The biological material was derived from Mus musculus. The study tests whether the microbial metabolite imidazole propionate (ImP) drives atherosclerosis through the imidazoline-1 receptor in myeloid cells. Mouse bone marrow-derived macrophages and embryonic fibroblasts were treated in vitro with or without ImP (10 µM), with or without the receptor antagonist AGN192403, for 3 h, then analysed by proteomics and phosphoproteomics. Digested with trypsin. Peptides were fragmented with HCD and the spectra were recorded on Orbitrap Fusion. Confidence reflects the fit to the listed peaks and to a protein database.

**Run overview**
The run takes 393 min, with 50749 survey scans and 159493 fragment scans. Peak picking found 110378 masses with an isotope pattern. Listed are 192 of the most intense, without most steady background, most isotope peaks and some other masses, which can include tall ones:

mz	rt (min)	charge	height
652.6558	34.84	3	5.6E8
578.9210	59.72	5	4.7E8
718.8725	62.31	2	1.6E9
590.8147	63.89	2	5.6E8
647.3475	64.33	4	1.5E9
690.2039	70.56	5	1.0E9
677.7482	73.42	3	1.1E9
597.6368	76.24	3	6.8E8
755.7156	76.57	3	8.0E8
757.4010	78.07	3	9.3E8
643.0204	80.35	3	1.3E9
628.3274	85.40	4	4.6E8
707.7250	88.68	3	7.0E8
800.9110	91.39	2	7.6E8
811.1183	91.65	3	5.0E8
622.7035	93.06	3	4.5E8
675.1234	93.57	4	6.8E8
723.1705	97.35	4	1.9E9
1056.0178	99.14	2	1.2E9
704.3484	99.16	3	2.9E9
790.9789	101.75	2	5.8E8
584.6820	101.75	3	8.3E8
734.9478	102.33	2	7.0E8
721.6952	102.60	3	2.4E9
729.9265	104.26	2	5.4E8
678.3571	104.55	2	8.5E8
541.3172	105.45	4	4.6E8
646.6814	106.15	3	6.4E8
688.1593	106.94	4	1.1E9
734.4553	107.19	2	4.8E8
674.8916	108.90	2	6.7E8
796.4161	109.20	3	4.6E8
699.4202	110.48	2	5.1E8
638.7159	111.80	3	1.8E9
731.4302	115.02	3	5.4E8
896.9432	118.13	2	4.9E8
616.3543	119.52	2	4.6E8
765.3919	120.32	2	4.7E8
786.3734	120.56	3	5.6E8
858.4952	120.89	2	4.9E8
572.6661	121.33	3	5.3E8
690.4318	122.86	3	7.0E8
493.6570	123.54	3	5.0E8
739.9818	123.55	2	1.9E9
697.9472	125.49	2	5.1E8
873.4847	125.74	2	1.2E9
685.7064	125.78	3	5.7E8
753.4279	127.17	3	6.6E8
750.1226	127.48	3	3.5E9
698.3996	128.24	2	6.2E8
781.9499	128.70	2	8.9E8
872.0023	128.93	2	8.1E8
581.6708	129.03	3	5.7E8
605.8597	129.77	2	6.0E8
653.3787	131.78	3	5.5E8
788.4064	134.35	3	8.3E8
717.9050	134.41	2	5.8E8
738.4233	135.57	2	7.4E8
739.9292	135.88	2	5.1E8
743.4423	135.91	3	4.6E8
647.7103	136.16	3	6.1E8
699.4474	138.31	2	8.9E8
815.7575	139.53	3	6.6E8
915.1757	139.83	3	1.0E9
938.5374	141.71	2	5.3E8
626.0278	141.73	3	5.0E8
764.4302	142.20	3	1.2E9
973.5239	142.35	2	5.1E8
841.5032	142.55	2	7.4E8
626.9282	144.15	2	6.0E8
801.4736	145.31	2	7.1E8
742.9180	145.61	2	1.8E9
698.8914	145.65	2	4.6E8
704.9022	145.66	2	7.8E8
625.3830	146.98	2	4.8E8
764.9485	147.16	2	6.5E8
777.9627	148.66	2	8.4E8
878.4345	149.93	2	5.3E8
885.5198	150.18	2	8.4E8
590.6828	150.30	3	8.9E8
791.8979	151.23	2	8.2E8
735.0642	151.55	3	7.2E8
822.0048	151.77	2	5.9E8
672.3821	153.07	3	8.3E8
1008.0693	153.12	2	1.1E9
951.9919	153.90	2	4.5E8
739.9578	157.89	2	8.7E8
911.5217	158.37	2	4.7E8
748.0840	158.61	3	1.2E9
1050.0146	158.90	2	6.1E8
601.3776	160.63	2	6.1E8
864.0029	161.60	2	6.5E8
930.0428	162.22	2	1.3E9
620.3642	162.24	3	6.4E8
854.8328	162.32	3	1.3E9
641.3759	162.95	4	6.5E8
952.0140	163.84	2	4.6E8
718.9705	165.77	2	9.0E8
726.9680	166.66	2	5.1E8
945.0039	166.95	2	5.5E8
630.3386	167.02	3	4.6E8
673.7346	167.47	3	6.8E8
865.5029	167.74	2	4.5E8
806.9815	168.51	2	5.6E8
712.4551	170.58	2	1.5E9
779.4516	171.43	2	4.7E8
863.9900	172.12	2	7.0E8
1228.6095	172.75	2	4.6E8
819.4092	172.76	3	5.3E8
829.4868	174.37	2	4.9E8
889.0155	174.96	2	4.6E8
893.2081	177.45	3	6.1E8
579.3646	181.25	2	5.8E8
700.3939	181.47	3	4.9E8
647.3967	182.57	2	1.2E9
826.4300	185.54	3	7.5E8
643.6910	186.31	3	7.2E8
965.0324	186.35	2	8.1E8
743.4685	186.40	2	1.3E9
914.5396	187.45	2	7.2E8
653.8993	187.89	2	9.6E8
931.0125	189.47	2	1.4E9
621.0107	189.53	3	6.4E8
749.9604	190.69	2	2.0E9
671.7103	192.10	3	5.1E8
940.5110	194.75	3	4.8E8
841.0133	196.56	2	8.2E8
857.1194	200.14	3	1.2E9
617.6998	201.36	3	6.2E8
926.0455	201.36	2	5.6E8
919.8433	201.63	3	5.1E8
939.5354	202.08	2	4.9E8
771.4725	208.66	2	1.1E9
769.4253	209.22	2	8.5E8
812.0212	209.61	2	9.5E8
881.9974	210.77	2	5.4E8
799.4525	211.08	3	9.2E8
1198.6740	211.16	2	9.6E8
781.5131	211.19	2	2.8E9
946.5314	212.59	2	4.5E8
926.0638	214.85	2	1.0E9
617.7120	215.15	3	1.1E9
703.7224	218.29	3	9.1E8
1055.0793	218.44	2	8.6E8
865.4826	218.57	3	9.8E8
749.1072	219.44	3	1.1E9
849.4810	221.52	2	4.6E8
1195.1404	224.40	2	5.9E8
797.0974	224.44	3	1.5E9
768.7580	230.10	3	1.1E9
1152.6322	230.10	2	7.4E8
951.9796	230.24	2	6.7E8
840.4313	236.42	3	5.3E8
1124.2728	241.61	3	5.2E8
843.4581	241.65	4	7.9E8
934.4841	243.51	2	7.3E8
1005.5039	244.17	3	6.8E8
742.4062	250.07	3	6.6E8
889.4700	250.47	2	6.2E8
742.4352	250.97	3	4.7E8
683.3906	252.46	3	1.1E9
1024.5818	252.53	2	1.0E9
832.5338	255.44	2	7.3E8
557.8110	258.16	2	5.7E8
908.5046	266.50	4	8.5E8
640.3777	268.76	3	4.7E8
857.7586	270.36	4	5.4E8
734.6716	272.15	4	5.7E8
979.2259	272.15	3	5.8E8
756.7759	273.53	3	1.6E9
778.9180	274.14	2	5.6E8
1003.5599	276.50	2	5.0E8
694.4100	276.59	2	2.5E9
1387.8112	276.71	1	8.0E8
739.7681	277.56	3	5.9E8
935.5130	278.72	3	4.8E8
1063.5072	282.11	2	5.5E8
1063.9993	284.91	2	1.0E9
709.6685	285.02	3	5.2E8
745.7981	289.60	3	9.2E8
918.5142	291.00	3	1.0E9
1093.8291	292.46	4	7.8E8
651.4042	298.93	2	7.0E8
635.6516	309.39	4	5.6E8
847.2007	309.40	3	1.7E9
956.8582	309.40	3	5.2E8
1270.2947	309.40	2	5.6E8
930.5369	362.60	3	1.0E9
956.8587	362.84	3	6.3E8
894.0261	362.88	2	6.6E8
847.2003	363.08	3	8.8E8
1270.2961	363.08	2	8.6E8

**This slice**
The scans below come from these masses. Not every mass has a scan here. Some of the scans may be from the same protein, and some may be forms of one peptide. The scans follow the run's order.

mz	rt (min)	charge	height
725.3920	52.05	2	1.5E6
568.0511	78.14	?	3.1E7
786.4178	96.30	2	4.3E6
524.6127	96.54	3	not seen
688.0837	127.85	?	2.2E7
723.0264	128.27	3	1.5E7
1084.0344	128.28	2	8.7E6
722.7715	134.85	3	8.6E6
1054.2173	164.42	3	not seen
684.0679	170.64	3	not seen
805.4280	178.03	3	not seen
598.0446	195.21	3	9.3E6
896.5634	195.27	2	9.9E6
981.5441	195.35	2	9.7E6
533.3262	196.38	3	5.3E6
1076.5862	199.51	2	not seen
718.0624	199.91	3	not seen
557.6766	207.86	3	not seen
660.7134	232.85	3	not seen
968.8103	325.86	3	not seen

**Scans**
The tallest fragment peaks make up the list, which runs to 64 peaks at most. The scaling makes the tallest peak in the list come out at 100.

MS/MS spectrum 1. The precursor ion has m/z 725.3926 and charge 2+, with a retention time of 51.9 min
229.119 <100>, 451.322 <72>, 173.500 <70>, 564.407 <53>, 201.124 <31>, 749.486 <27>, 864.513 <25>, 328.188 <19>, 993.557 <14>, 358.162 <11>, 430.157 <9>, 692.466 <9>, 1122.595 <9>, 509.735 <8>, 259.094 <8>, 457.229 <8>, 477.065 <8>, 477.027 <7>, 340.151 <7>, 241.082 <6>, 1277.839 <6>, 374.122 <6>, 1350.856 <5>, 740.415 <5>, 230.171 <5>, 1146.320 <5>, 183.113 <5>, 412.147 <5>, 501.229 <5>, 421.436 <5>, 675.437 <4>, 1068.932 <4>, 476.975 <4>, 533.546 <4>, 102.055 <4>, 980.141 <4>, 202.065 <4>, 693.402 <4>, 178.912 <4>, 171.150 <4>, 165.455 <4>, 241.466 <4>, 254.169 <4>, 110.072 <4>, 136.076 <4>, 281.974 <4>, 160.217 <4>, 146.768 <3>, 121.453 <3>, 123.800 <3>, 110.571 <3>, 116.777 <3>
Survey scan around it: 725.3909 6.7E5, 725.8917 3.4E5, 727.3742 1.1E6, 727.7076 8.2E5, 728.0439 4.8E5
Identified fragments: [(451.322, "y1 +K(+304.21)"), (564.407, "y2 +L"), (692.466, "y3 +Q"), (749.486, "y4 +G"), (864.513, "y5 +D"), (993.557, "y6 +E"), (1122.595, "y7 +E"), (229.119, "b2 +VE"), (328.188, "b3 +V"), (457.229, "b4 +E"), (675.437, "y3-NH3"), (201.124, "a2"), (241.082, "internal-EE-H2O"), (259.094, "internal-EE"), (340.151, "internal-EVE-H2O"), (358.162, "internal-EVE"), (374.122, "internal-EED"), (430.157, "internal-EDGQ"), (102.055, "Imm-E")]
Peptide: VEVEEDGQLK(+304.21)
Conf.: 0.99
Source protein: DnaJ homolog subfamily B member 6 (Dnajb6, O54946) (or a close relative)

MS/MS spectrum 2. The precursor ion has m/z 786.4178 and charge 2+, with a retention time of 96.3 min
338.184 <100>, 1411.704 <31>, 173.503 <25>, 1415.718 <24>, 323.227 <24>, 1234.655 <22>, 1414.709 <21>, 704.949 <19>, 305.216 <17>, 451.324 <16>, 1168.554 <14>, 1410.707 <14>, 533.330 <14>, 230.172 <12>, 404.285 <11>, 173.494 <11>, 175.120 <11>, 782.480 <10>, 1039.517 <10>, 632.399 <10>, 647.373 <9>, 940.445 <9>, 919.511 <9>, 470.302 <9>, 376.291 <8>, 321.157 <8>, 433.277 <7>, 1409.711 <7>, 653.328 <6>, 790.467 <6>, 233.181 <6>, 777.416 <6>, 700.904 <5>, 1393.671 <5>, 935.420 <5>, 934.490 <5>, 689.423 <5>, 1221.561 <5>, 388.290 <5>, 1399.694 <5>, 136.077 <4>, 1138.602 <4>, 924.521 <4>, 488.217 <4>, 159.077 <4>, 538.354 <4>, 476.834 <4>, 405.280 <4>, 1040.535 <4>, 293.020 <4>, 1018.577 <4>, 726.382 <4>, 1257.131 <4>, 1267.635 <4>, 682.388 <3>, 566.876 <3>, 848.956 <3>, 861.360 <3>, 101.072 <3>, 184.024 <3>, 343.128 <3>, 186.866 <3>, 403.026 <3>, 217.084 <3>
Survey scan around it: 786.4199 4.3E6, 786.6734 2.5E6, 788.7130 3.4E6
Identified fragments: [(175.120, "y1 +R"), (338.184, "y2 +Y"), (653.328, "y5 +VTD"), (940.445, "y8 +GTE"), (1039.517, "y9 +V"), (1168.554, "y10 +E"), (404.285, "b1 +(+304.21)-V"), (533.330, "b2 +E"), (632.399, "b3 +V"), (689.423, "b4 +G"), (790.467, "b5 +T"), (919.511, "b6 +E"), (1018.577, "b7 +V"), (1234.655, "b9 +TD"), (321.157, "y2-NH3"), (376.291, "a1"), (777.416, "prec-H2O^2"), (159.077, "internal-GT"), (217.084, "internal-TD"), (136.077, "Imm-Y"), (305.216, "tag ion")]
Peptide: (+304.21)-VEVGTEVTDYR
Conf.: 0.99
Source protein: Acetyl-CoA carboxylase 1 (Acaca, Q5SWU9)

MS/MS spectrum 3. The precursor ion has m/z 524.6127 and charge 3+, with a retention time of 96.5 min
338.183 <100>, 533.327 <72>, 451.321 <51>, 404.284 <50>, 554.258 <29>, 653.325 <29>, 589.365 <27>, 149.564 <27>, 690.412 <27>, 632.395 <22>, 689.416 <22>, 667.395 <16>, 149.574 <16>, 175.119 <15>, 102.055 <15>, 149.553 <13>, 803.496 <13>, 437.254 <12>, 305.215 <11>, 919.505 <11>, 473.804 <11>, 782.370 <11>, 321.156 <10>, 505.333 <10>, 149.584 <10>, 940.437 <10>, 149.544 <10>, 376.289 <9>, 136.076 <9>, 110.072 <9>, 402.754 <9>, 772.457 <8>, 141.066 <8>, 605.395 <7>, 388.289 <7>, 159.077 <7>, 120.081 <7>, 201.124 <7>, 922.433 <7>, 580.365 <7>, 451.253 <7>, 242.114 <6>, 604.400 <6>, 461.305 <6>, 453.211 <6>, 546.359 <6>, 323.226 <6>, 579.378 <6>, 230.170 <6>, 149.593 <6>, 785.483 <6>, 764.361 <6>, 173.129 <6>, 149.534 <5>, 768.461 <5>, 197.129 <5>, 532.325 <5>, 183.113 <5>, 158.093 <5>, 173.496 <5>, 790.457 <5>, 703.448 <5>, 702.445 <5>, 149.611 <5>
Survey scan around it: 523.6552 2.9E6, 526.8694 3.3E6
The same neutral mass as scan 2, in a different charge state and at about the same time. Recurring here: that scan's b3, b4, b5, b6, y1, y2, y5 and y8.
Identified fragments: [(175.119, "y1 +R"), (338.183, "y2 +Y"), (453.211, "y3 +D"), (554.258, "y4 +T"), (653.325, "y5 +V"), (782.370, "y6 +E"), (940.437, "y8 +GT"), (404.284, "b1 +(+304.21)-V"), (533.327, "b2 +E"), (632.395, "b3 +V"), (689.416, "b4 +G"), (790.457, "b5 +T"), (919.505, "b6 +E"), (158.093, "y1-NH3"), (321.156, "y2-NH3"), (764.361, "y6-H2O"), (922.433, "y8-H2O"), (772.457, "b5-H2O"), (376.289, "a1"), (505.333, "a2"), (604.400, "a3"), (141.066, "internal-GT-H2O"), (159.077, "internal-GT"), (173.129, "internal-VT-CO"), (183.113, "internal-VT-H2O"), (201.124, "internal-VT"), (102.055, "Imm-E"), (136.076, "Imm-Y"), (305.215, "tag ion")]
Peptide: (+304.21)-VEVGTEVTDYR
Conf.: 0.99
Source protein: Acetyl-CoA carboxylase 1 (Acaca, Q5SWU9)
Further peaks fit a co-eluting peptide: (+304.21)-VGQITVSEK(+304.21), charge 3, m/z 523.66; its peaks: y1 451.321, b2 461.305, y2 580.365, b3 589.365, y3 667.395, b4 702.445, b5 803.496

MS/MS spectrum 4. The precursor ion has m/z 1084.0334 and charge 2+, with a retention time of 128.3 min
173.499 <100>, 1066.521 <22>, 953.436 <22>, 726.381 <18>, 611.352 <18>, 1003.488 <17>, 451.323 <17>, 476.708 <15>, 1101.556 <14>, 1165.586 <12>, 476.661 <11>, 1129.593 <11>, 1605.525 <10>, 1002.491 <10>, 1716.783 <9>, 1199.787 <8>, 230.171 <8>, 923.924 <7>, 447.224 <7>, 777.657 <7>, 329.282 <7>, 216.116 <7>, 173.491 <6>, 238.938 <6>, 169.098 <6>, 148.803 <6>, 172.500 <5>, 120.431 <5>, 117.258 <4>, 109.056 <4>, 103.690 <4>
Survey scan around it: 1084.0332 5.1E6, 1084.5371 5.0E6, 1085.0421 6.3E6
Identified fragments: [(451.323, "y1 +K(+304.21)"), (611.352, "y2 +C(+57.02)"), (726.381, "y3 +D"), (1002.491, "y5 +FE"), (1101.556, "y6 +V"), (953.436, "b6"), (1066.521, "b7 +L"), (1165.586, "b8 +V")]
Peptide: (+304.21)-GSNTC(+57.02)ELVFEDC(+57.02)K(+304.21)
Conf.: 0.99
Source protein: Isovaleryl-CoA dehydrogenase, mitochondrial (Ivd, Q9JHI5)

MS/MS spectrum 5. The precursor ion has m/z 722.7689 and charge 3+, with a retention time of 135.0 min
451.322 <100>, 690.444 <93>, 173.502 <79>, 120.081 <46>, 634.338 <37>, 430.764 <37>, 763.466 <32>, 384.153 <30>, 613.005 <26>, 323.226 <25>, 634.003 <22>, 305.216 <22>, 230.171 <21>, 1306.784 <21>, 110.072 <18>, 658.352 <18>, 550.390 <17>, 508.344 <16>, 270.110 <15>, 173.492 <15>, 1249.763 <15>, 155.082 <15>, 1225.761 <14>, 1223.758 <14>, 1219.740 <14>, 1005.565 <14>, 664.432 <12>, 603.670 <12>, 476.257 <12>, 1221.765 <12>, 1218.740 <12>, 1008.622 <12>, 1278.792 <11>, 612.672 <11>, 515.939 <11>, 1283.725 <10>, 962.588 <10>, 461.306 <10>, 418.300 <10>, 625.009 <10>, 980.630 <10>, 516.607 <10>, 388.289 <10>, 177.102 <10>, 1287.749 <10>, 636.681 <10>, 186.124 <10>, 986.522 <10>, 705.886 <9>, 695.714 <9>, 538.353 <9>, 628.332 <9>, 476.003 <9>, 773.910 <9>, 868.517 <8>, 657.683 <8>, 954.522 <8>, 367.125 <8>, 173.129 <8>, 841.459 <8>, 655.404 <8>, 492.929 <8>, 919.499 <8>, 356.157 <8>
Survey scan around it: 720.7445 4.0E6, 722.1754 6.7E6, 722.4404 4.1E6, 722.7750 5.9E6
Identified fragments: [(451.322, "y1 +K(+304.21)"), (508.344, "y2 +G"), (763.466, "y5 +PGT"), (1249.763, "b8"), (1306.784, "b9 +G"), (1221.765, "a8"), (1278.792, "a9"), (305.216, "tag ion")]
Peptide: (+304.21)-QRTGILLYGPPGTGK(+304.21)
Conf.: 0.90
Source protein: Peroxisomal ATPase PEX1 (Pex1, Q5BL07)

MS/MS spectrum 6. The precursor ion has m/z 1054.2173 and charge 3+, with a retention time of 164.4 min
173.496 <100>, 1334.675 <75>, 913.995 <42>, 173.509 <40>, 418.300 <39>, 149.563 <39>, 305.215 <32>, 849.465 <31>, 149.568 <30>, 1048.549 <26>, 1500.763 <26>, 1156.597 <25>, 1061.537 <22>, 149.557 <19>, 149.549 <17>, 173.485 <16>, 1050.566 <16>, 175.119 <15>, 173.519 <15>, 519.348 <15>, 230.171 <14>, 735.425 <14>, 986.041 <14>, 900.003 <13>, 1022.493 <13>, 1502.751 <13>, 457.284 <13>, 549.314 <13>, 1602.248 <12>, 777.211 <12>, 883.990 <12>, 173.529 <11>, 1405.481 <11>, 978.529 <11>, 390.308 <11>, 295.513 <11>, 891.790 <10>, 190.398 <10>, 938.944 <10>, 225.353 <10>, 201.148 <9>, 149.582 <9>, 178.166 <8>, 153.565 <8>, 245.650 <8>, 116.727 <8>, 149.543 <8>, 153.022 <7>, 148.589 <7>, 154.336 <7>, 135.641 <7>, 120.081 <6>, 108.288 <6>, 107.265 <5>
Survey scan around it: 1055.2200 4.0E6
Identified fragments: [(175.119, "y1 +R"), (549.314, "y4 +LNF"), (1334.675, "y12"), (883.990, "y13^2 +K(+304.21)"), (986.041, "y15^2 +GF"), (1050.566, "y16^2 +E"), (1156.597, "y18^2 +PD"), (418.300, "b1 +(+304.21)-I"), (519.348, "b2 +T"), (735.425, "b4 +SE"), (849.465, "b5 +N"), (1061.537, "b7 +PD"), (913.995, "b11^2"), (390.308, "a1"), (1048.549, "prec-NH3^3"), (978.529, "internal-PDEGFK(+304.21)"), (120.081, "Imm-F"), (305.215, "tag ion")]
Peptide: (+304.21)-ITSENPDEGFK(+304.21)PSSGTVQELNFR
Conf.: 0.90
Source protein: Acetyl-CoA carboxylase 1 (Acaca, Q5SWU9) (or a close relative)

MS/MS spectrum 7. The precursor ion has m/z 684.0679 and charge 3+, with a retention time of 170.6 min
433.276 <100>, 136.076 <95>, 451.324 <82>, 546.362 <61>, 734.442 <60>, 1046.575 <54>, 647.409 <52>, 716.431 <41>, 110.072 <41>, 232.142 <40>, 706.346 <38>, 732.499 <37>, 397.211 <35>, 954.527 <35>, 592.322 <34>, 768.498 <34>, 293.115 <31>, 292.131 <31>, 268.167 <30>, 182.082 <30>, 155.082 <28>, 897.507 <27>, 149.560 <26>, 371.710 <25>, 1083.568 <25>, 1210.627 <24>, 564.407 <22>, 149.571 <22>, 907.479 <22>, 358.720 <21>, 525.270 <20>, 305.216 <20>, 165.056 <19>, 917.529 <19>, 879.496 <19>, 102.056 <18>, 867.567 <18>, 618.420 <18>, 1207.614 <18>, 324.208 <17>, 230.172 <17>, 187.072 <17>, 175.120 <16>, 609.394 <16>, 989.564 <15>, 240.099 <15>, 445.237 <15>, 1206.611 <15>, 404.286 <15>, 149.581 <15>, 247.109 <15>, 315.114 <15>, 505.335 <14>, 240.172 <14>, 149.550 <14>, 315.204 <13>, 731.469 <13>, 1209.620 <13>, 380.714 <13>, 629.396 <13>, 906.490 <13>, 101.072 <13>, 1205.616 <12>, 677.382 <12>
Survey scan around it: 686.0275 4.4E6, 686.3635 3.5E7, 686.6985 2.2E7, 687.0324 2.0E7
Identified fragments: [(451.324, "y1 +K(+304.21)"), (564.407, "y2 +L"), (768.498, "y4 +GF"), (867.567, "y5 +V"), (404.286, "b1 +(+304.21)-V"), (731.469, "b4 +LVD"), (917.529, "b6 +GE"), (1046.575, "b7 +E"), (592.322, "b8^2 +H"), (102.056, "Imm-E"), (110.072, "Imm-H"), (305.216, "tag ion")]
Peptide: (+304.21)-VLVDGEEHVGFLK(+304.21)
Conf.: 0.99
Source protein: Endoplasmic reticulum membrane protein complex subunit 7 (Emc7, Q9EP72)

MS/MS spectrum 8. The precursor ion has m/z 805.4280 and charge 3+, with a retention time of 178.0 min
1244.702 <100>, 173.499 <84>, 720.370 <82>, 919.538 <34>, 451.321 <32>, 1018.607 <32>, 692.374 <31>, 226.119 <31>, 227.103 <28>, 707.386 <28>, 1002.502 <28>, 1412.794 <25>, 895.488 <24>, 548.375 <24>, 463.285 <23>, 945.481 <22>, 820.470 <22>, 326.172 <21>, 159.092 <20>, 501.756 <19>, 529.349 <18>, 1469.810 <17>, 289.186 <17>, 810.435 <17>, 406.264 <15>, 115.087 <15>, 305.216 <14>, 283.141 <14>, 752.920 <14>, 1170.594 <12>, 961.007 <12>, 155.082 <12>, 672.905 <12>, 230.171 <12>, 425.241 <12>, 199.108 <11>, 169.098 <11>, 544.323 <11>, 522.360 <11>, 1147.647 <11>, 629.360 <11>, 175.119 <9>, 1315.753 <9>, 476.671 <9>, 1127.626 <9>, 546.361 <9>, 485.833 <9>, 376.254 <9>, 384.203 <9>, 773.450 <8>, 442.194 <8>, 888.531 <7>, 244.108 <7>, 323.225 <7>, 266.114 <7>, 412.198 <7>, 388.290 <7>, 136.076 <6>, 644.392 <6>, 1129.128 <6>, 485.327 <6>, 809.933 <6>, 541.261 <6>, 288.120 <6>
Identified fragments: [(175.119, "y1 +R"), (544.323, "y4 +QQL"), (707.386, "y5 +Y"), (820.470, "y6 +I"), (919.538, "y7 +V"), (1018.607, "y8 +V"), (1147.647, "y9 +E"), (1244.702, "y10 +P"), (1412.794, "y12 +PA"), (1469.810, "y13 +G"), (406.264, "b1 +(+304.21)-T"), (463.285, "b2 +G"), (720.370, "b4 +PC(+57.02)"), (945.481, "b6 +PQ"), (1002.502, "b7 +G"), (1170.594, "b9 +PA"), (692.374, "a4"), (155.082, "internal-GP"), (169.098, "internal-PA"), (199.108, "internal-PE-CO"), (226.119, "internal-PQ"), (227.103, "internal-PE"), (283.141, "internal-PQG"), (326.172, "internal-PEV"), (425.241, "internal-PEVV"), (136.076, "Imm-Y"), (305.216, "tag ion")]
Peptide: (+304.21)-TGPC(+57.02)PQGPAPEVVIYQQLR
Conf.: 0.90
Source protein: Prostaglandin reductase 1 (Ptgr1, Q91YR9)

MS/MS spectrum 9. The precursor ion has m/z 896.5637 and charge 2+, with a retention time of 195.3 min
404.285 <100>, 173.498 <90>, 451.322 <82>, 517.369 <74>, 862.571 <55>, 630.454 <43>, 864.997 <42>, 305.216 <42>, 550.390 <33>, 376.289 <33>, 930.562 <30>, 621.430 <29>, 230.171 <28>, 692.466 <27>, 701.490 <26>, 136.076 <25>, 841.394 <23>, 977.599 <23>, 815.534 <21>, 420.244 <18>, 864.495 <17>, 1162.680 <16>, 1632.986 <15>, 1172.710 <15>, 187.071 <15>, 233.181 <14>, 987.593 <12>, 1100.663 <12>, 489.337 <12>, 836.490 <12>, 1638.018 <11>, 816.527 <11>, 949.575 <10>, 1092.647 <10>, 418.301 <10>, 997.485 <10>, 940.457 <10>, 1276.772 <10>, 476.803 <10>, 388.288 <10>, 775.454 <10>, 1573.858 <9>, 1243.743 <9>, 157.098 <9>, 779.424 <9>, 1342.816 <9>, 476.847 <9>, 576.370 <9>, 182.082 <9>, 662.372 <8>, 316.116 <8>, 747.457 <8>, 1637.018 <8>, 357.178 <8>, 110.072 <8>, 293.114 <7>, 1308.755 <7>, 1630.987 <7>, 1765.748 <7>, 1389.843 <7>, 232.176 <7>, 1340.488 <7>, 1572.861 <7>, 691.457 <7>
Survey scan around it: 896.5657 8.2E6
Identified fragments: [(451.322, "y1 +K(+304.21)"), (550.390, "y2 +V"), (621.430, "y3 +A"), (692.466, "y4 +A"), (862.571, "y6 +GI"), (977.599, "y7 +N(+0.98)"), (1162.680, "y9 +AN"), (404.285, "b1 +(+304.21)-V"), (517.369, "b2 +L"), (630.454, "b3 +I"), (701.490, "b4 +A"), (815.534, "b5 +N"), (930.562, "b6 +N(+0.98)"), (1100.663, "b8 +GI"), (376.289, "a1"), (357.178, "internal-N(+0.98)GIA"), (305.216, "tag ion")]
Peptide: (+304.21)-VLIANN(+0.98)GIAAVK(+304.21)
Conf.: 0.99
Source protein: Acetyl-CoA carboxylase 1 (Acaca, Q5SWU9) (or a close relative)

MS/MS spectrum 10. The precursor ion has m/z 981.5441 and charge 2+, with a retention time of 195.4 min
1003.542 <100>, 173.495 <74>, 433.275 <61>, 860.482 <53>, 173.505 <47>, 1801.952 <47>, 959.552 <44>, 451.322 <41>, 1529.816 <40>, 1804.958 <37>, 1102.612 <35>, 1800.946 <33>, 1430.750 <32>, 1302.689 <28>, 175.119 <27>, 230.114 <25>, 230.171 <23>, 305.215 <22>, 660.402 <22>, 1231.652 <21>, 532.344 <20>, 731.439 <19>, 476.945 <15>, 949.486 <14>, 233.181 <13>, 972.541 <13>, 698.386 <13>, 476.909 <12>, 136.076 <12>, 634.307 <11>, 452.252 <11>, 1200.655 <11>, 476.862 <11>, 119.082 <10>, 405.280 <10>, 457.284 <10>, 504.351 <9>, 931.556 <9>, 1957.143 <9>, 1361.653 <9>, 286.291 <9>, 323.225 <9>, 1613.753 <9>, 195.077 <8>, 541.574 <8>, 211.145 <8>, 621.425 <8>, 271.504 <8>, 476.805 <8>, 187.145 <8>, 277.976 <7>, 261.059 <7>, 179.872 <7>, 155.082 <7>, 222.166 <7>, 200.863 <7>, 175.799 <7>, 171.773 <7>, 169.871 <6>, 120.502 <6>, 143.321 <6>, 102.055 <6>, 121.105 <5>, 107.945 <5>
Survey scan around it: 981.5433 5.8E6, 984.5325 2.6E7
Identified fragments: [(175.119, "y1 +R"), (1003.542, "y9"), (1102.612, "y10 +V"), (1231.652, "y11 +E"), (1302.689, "y12 +A"), (1430.750, "y13 +Q"), (1529.816, "y14 +V"), (433.275, "b1 +(+304.21)-Q"), (532.344, "b2 +V"), (660.402, "b3 +Q"), (731.439, "b4 +A"), (860.482, "b5 +E"), (959.552, "b6 +V"), (1200.655, "b9 +PGS"), (405.280, "a1"), (504.351, "a2"), (931.556, "a6"), (972.541, "prec-H2O^2"), (155.082, "internal-PG"), (211.145, "internal-PI"), (452.252, "internal-PGSPI"), (457.284, "internal-PIFV"), (102.055, "Imm-E"), (305.215, "tag ion")]
Peptide: (+304.21)-QVQAEVPGSPIFVMR
Conf.: 0.99
Source protein: Acetyl-CoA carboxylase 1 (Acaca, Q5SWU9)

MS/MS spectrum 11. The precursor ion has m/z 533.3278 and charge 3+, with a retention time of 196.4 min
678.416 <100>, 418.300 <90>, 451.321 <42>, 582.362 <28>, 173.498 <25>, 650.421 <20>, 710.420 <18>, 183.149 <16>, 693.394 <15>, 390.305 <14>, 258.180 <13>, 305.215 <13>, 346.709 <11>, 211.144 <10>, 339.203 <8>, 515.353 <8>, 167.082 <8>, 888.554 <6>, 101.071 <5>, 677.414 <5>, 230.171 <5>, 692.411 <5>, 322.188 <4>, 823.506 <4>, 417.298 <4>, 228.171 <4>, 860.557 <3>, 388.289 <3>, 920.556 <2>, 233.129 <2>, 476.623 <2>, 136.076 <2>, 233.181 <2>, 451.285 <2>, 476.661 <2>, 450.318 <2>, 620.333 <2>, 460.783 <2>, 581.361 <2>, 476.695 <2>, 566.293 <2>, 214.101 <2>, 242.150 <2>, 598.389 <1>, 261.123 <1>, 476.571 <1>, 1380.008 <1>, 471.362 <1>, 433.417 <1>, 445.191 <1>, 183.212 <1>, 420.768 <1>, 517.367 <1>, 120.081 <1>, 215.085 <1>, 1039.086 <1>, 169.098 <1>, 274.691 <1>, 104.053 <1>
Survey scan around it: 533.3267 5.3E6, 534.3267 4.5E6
Identified fragments: [(451.321, "y1 +K(+304.21)"), (582.362, "y2 +M"), (710.420, "y3 +Q"), (823.506, "y4 +L"), (920.556, "y5 +P"), (460.783, "y5^2"), (418.300, "b1 +(+304.21)-L"), (515.353, "b2 +P"), (678.416, "b3 +Y"), (888.554, "b5 +PL"), (692.411, "y3-H2O"), (693.394, "y3-NH3"), (390.305, "a1"), (650.421, "a3"), (860.557, "a5"), (183.149, "internal-PL-CO"), (211.144, "internal-PL"), (233.129, "internal-PY-CO"), (242.150, "internal-LQ"), (261.123, "internal-PY"), (339.203, "internal-PLQ"), (101.071, "Imm-Q"), (104.053, "Imm-M"), (136.076, "Imm-Y"), (305.215, "tag ion")]
Peptide: (+304.21)-LPYPLQMK(+304.21)
Conf.: 0.99
Source protein: Endoplasmic reticulum membrane protein complex subunit 7 (Emc7, Q9EP72)

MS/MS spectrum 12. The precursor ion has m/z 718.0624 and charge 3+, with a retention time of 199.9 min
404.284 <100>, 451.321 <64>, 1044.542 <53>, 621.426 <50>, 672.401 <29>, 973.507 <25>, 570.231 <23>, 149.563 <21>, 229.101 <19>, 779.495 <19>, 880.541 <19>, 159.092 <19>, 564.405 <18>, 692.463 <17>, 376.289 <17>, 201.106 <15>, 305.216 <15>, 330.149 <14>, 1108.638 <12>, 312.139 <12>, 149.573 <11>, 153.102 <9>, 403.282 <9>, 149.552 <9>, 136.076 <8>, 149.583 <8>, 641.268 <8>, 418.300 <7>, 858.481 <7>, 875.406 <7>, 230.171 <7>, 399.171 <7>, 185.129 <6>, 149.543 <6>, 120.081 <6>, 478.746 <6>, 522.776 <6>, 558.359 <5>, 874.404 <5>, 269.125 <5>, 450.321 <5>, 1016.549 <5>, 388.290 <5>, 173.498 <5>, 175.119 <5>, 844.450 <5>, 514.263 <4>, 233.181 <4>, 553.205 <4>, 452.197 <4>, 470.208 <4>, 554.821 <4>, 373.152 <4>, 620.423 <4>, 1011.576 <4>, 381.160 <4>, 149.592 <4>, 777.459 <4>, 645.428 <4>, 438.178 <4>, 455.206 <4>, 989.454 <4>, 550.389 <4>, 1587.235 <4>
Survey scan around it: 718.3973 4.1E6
Identified fragments: [(451.321, "y1 +K(+304.21)"), (564.405, "y2 +L"), (621.426, "y3 +G"), (692.463, "y4 +A"), (779.495, "y5 +S"), (880.541, "y6 +T"), (1011.576, "y7 +M"), (1108.638, "y8 +P"), (554.821, "y8^2"), (404.284, "b1 +(+304.21)-V"), (558.359, "b3 +PG"), (672.401, "b4 +N"), (858.481, "b5 +W"), (973.507, "b6 +D"), (1044.542, "b7 +A"), (376.289, "a1"), (1016.549, "a7"), (201.106, "internal-PM-CO"), (229.101, "internal-PM"), (269.125, "internal-PGN"), (312.139, "internal-PMT-H2O"), (330.149, "internal-PMT"), (373.152, "internal-WDA"), (455.206, "internal-PGNW"), (470.208, "internal-WDAP"), (570.231, "internal-PGNWD"), (641.268, "internal-PGNWDA"), (159.092, "Imm-W"), (305.216, "tag ion")]
Peptide: (+304.21)-VPGNWDAPMTSAGLK(+304.21)
Conf.: 0.99
Source protein: DnaJ homolog subfamily B member 6 (Dnajb6, O54946)

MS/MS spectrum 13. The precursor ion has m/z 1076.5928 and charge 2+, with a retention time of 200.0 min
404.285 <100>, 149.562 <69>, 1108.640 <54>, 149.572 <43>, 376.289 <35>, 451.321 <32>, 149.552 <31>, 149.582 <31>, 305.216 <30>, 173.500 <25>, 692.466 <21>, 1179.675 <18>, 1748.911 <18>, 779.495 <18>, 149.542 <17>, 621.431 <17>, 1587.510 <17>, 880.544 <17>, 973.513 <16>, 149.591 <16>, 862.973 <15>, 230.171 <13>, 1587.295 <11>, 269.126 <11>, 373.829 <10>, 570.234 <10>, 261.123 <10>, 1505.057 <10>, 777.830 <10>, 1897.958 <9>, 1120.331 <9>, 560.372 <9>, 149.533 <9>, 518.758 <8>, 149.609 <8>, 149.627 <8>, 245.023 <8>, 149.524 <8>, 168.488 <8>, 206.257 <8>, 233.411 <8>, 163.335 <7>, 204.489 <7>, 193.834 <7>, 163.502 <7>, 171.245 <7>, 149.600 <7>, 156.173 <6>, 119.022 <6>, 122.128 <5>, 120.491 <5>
Same neutral mass as scan 12, at another charge and at about the same time. The peaks in common include that scan's b1, b6, y1, y3, y4, y5, y6 and y8.
Identified fragments: [(451.321, "y1 +K(+304.21)"), (621.431, "y3 +GL"), (692.466, "y4 +A"), (779.495, "y5 +S"), (880.544, "y6 +T"), (1108.640, "y8 +PM"), (1179.675, "y9 +A"), (1748.911, "y14"), (404.285, "b1 +(+304.21)-V"), (973.513, "b6"), (376.289, "a1"), (269.126, "internal-PGN"), (570.234, "internal-PGNWD"), (305.216, "tag ion")]
Peptide: (+304.21)-VPGNWDAPMTSAGLK(+304.21)
Conf.: 0.99
Source protein: DnaJ homolog subfamily B member 6 (Dnajb6, O54946)

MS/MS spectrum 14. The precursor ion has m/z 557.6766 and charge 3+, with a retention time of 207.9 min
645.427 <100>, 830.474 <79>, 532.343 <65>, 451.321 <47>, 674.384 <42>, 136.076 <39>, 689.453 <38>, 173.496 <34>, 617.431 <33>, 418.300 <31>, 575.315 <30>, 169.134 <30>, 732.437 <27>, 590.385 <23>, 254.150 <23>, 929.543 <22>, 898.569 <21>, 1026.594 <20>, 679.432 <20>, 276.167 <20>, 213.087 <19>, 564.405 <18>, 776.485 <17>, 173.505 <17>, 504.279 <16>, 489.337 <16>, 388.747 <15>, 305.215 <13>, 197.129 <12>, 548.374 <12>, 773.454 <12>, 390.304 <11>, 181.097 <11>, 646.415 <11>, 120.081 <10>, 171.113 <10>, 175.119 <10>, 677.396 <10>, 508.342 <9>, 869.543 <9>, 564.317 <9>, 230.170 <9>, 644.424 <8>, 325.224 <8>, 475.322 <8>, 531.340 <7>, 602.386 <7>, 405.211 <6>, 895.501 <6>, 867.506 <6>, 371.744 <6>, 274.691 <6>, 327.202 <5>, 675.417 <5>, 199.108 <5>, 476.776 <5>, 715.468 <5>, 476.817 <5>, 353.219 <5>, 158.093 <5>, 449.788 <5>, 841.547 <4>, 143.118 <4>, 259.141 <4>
Identified fragments: [(175.119, "y1 +R"), (276.167, "y2 +T"), (405.211, "y3 +E"), (504.279, "y4 +V"), (575.315, "y5 +A"), (674.384, "y6 +V"), (773.454, "y7 +V"), (830.474, "y8 +G"), (929.543, "y9 +V"), (1026.594, "y10 +P"), (418.300, "b1 +(+304.21)-L"), (475.322, "b2 +G"), (532.343, "b3 +G"), (645.427, "b4 +I"), (841.547, "b6 +PV"), (898.569, "b7 +G"), (158.093, "y1-NH3"), (259.141, "y2-NH3"), (390.304, "a1"), (617.431, "a4"), (143.118, "internal-GI-CO"), (169.134, "internal-PV-CO"), (171.113, "internal-GI"), (197.129, "internal-PV"), (254.150, "internal-PVG"), (327.202, "internal-GVVA"), (353.219, "internal-PVGV"), (305.215, "tag ion")]
Peptide: (+304.21)-LGGIPVGVVAVETR
Conf.: 0.99
Source protein: Acetyl-CoA carboxylase 1 (Acaca, Q5SWU9)

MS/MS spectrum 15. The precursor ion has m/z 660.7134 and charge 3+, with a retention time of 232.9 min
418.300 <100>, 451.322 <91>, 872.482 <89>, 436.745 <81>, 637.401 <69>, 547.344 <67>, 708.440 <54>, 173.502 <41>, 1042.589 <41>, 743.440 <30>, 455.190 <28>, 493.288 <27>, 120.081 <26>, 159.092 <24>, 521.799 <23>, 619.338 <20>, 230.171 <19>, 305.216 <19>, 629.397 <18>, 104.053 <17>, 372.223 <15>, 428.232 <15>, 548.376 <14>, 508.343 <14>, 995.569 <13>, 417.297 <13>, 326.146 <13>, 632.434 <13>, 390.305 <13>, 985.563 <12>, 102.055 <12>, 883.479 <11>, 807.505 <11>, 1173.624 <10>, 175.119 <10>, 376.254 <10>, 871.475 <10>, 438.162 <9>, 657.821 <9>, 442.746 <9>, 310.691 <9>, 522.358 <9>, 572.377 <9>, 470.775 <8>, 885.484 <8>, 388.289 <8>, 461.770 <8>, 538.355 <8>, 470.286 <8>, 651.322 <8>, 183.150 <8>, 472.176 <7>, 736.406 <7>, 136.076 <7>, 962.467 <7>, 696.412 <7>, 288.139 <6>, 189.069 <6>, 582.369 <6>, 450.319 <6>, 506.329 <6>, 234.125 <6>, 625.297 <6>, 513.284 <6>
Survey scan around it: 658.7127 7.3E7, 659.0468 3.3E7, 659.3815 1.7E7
Identified fragments: [(451.322, "y1 +K(+304.21)"), (637.401, "y2 +W"), (708.440, "y3 +A"), (807.505, "y4 +V"), (995.569, "y6 +GM"), (418.300, "b1 +(+304.21)-L"), (572.377, "b3 +PG"), (629.397, "b4 +G"), (743.440, "b5 +N"), (872.482, "b6 +E"), (985.563, "b7 +I"), (1042.589, "b8 +G"), (1173.624, "b9 +M"), (310.691, "y2-NH3^2"), (390.305, "a1"), (189.069, "internal-GM"), (288.139, "internal-GMV"), (326.146, "internal-PGGN"), (455.190, "internal-PGGNE"), (102.055, "Imm-E"), (104.053, "Imm-M"), (159.092, "Imm-W"), (305.216, "tag ion")]
Peptide: (+304.21)-LPGGNEIGMVAWK(+304.21)
Conf.: 0.99
Source protein: Acetyl-CoA carboxylase 1 (Acaca, Q5SWU9)

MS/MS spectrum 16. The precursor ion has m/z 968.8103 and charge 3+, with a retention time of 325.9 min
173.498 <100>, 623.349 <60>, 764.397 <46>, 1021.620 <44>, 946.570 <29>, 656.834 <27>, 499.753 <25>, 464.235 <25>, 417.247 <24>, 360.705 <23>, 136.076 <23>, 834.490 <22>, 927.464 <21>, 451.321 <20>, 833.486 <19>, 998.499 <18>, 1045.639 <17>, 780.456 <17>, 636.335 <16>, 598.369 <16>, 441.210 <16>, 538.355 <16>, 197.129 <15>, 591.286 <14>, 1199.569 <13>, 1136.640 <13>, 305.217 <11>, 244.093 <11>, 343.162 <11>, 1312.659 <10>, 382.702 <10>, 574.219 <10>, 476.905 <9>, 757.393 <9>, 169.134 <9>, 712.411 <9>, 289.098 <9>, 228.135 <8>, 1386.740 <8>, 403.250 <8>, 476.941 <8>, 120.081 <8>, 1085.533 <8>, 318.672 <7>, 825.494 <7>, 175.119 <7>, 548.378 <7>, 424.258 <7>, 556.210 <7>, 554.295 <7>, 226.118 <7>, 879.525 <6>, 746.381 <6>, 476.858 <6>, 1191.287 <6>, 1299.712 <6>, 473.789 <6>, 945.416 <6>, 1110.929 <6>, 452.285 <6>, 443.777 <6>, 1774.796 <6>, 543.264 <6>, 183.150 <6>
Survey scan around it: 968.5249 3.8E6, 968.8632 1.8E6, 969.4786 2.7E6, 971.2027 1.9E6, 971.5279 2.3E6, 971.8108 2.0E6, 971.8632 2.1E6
Identified fragments: [(757.393, "y7"), (636.335, "b3 +(+304.21)-EMA"), (764.397, "b4 +Q"), (927.464, "b5 +Y"), (998.499, "b6 +A"), (1085.533, "b7 +S"), (1199.569, "b8 +N"), (1312.659, "b9 +I"), (746.381, "b4-H2O"), (120.081, "Imm-F"), (136.076, "Imm-Y"), (305.217, "tag ion")]
Peptide: (+304.21)-EMAQYASNITSVLC(+57.02)QFPSQQIAN
Conf.: 0.90
Source protein: Acetyl-CoA carboxylase 1 (Acaca, Q5SWU9)

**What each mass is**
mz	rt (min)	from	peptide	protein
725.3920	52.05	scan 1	VEVEEDGQLK(+304.21)	Dnajb6 (or a close relative)
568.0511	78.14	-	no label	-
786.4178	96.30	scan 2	(+304.21)-VEVGTEVTDYR	Acaca
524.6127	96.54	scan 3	(+304.21)-VEVGTEVTDYR	Acaca
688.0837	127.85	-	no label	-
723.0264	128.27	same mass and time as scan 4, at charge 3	(+304.21)-GSNTC(+57.02)ELVFEDC(+57.02)K(+304.21)	Ivd
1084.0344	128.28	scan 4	(+304.21)-GSNTC(+57.02)ELVFEDC(+57.02)K(+304.21)	Ivd
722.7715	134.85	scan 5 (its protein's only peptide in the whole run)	(+304.21)-QRTGILLYGPPGTGK(+304.21)	Pex1 (rests on one peptide)
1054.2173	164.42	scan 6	(+304.21)-ITSENPDEGFK(+304.21)PSSGTVQELNFR	Acaca (or a close relative)
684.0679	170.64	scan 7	(+304.21)-VLVDGEEHVGFLK(+304.21)	Emc7
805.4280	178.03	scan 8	(+304.21)-TGPC(+57.02)PQGPAPEVVIYQQLR	Ptgr1
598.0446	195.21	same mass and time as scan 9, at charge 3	(+304.21)-VLIANN(+0.98)GIAAVK(+304.21)	Acaca (or a close relative)
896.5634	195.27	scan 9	(+304.21)-VLIANN(+0.98)GIAAVK(+304.21)	Acaca (or a close relative)
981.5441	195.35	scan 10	(+304.21)-QVQAEVPGSPIFVMR	Acaca
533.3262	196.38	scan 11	(+304.21)-LPYPLQMK(+304.21)	Emc7
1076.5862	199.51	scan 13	(+304.21)-VPGNWDAPMTSAGLK(+304.21)	Dnajb6
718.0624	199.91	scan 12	(+304.21)-VPGNWDAPMTSAGLK(+304.21)	Dnajb6
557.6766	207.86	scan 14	(+304.21)-LGGIPVGVVAVETR	Acaca
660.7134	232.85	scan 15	(+304.21)-LPGGNEIGMVAWK(+304.21)	Acaca
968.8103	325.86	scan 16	(+304.21)-EMAQYASNITSVLC(+57.02)QFPSQQIAN	Acaca

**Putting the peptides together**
- Scans 1, 12 and 13: 2 peptides of DnaJ homolog subfamily B member 6 (Dnajb6, O54946). These scans cover residues 217-226 and 327-341 of its 365 residues. 1 of the peptides could also come from a close relative.
- Scans 2, 3, 6, 9, 10, 14, 15 and 16: 7 peptides of Acetyl-CoA carboxylase 1 (Acaca, Q5SWU9). These scans cover residues 120-131, 335-349, 509-531, 920-942, 1409-1419, 1650-1662 and 1977-1990 of its 2345 residues. 2 of the peptides could also come from a close relative.
- Scans 7 and 11: 2 peptides of Endoplasmic reticulum membrane protein complex subunit 7 (Emc7, Q9EP72). These scans cover residues 66-78 and 133-140 of its 241 residues.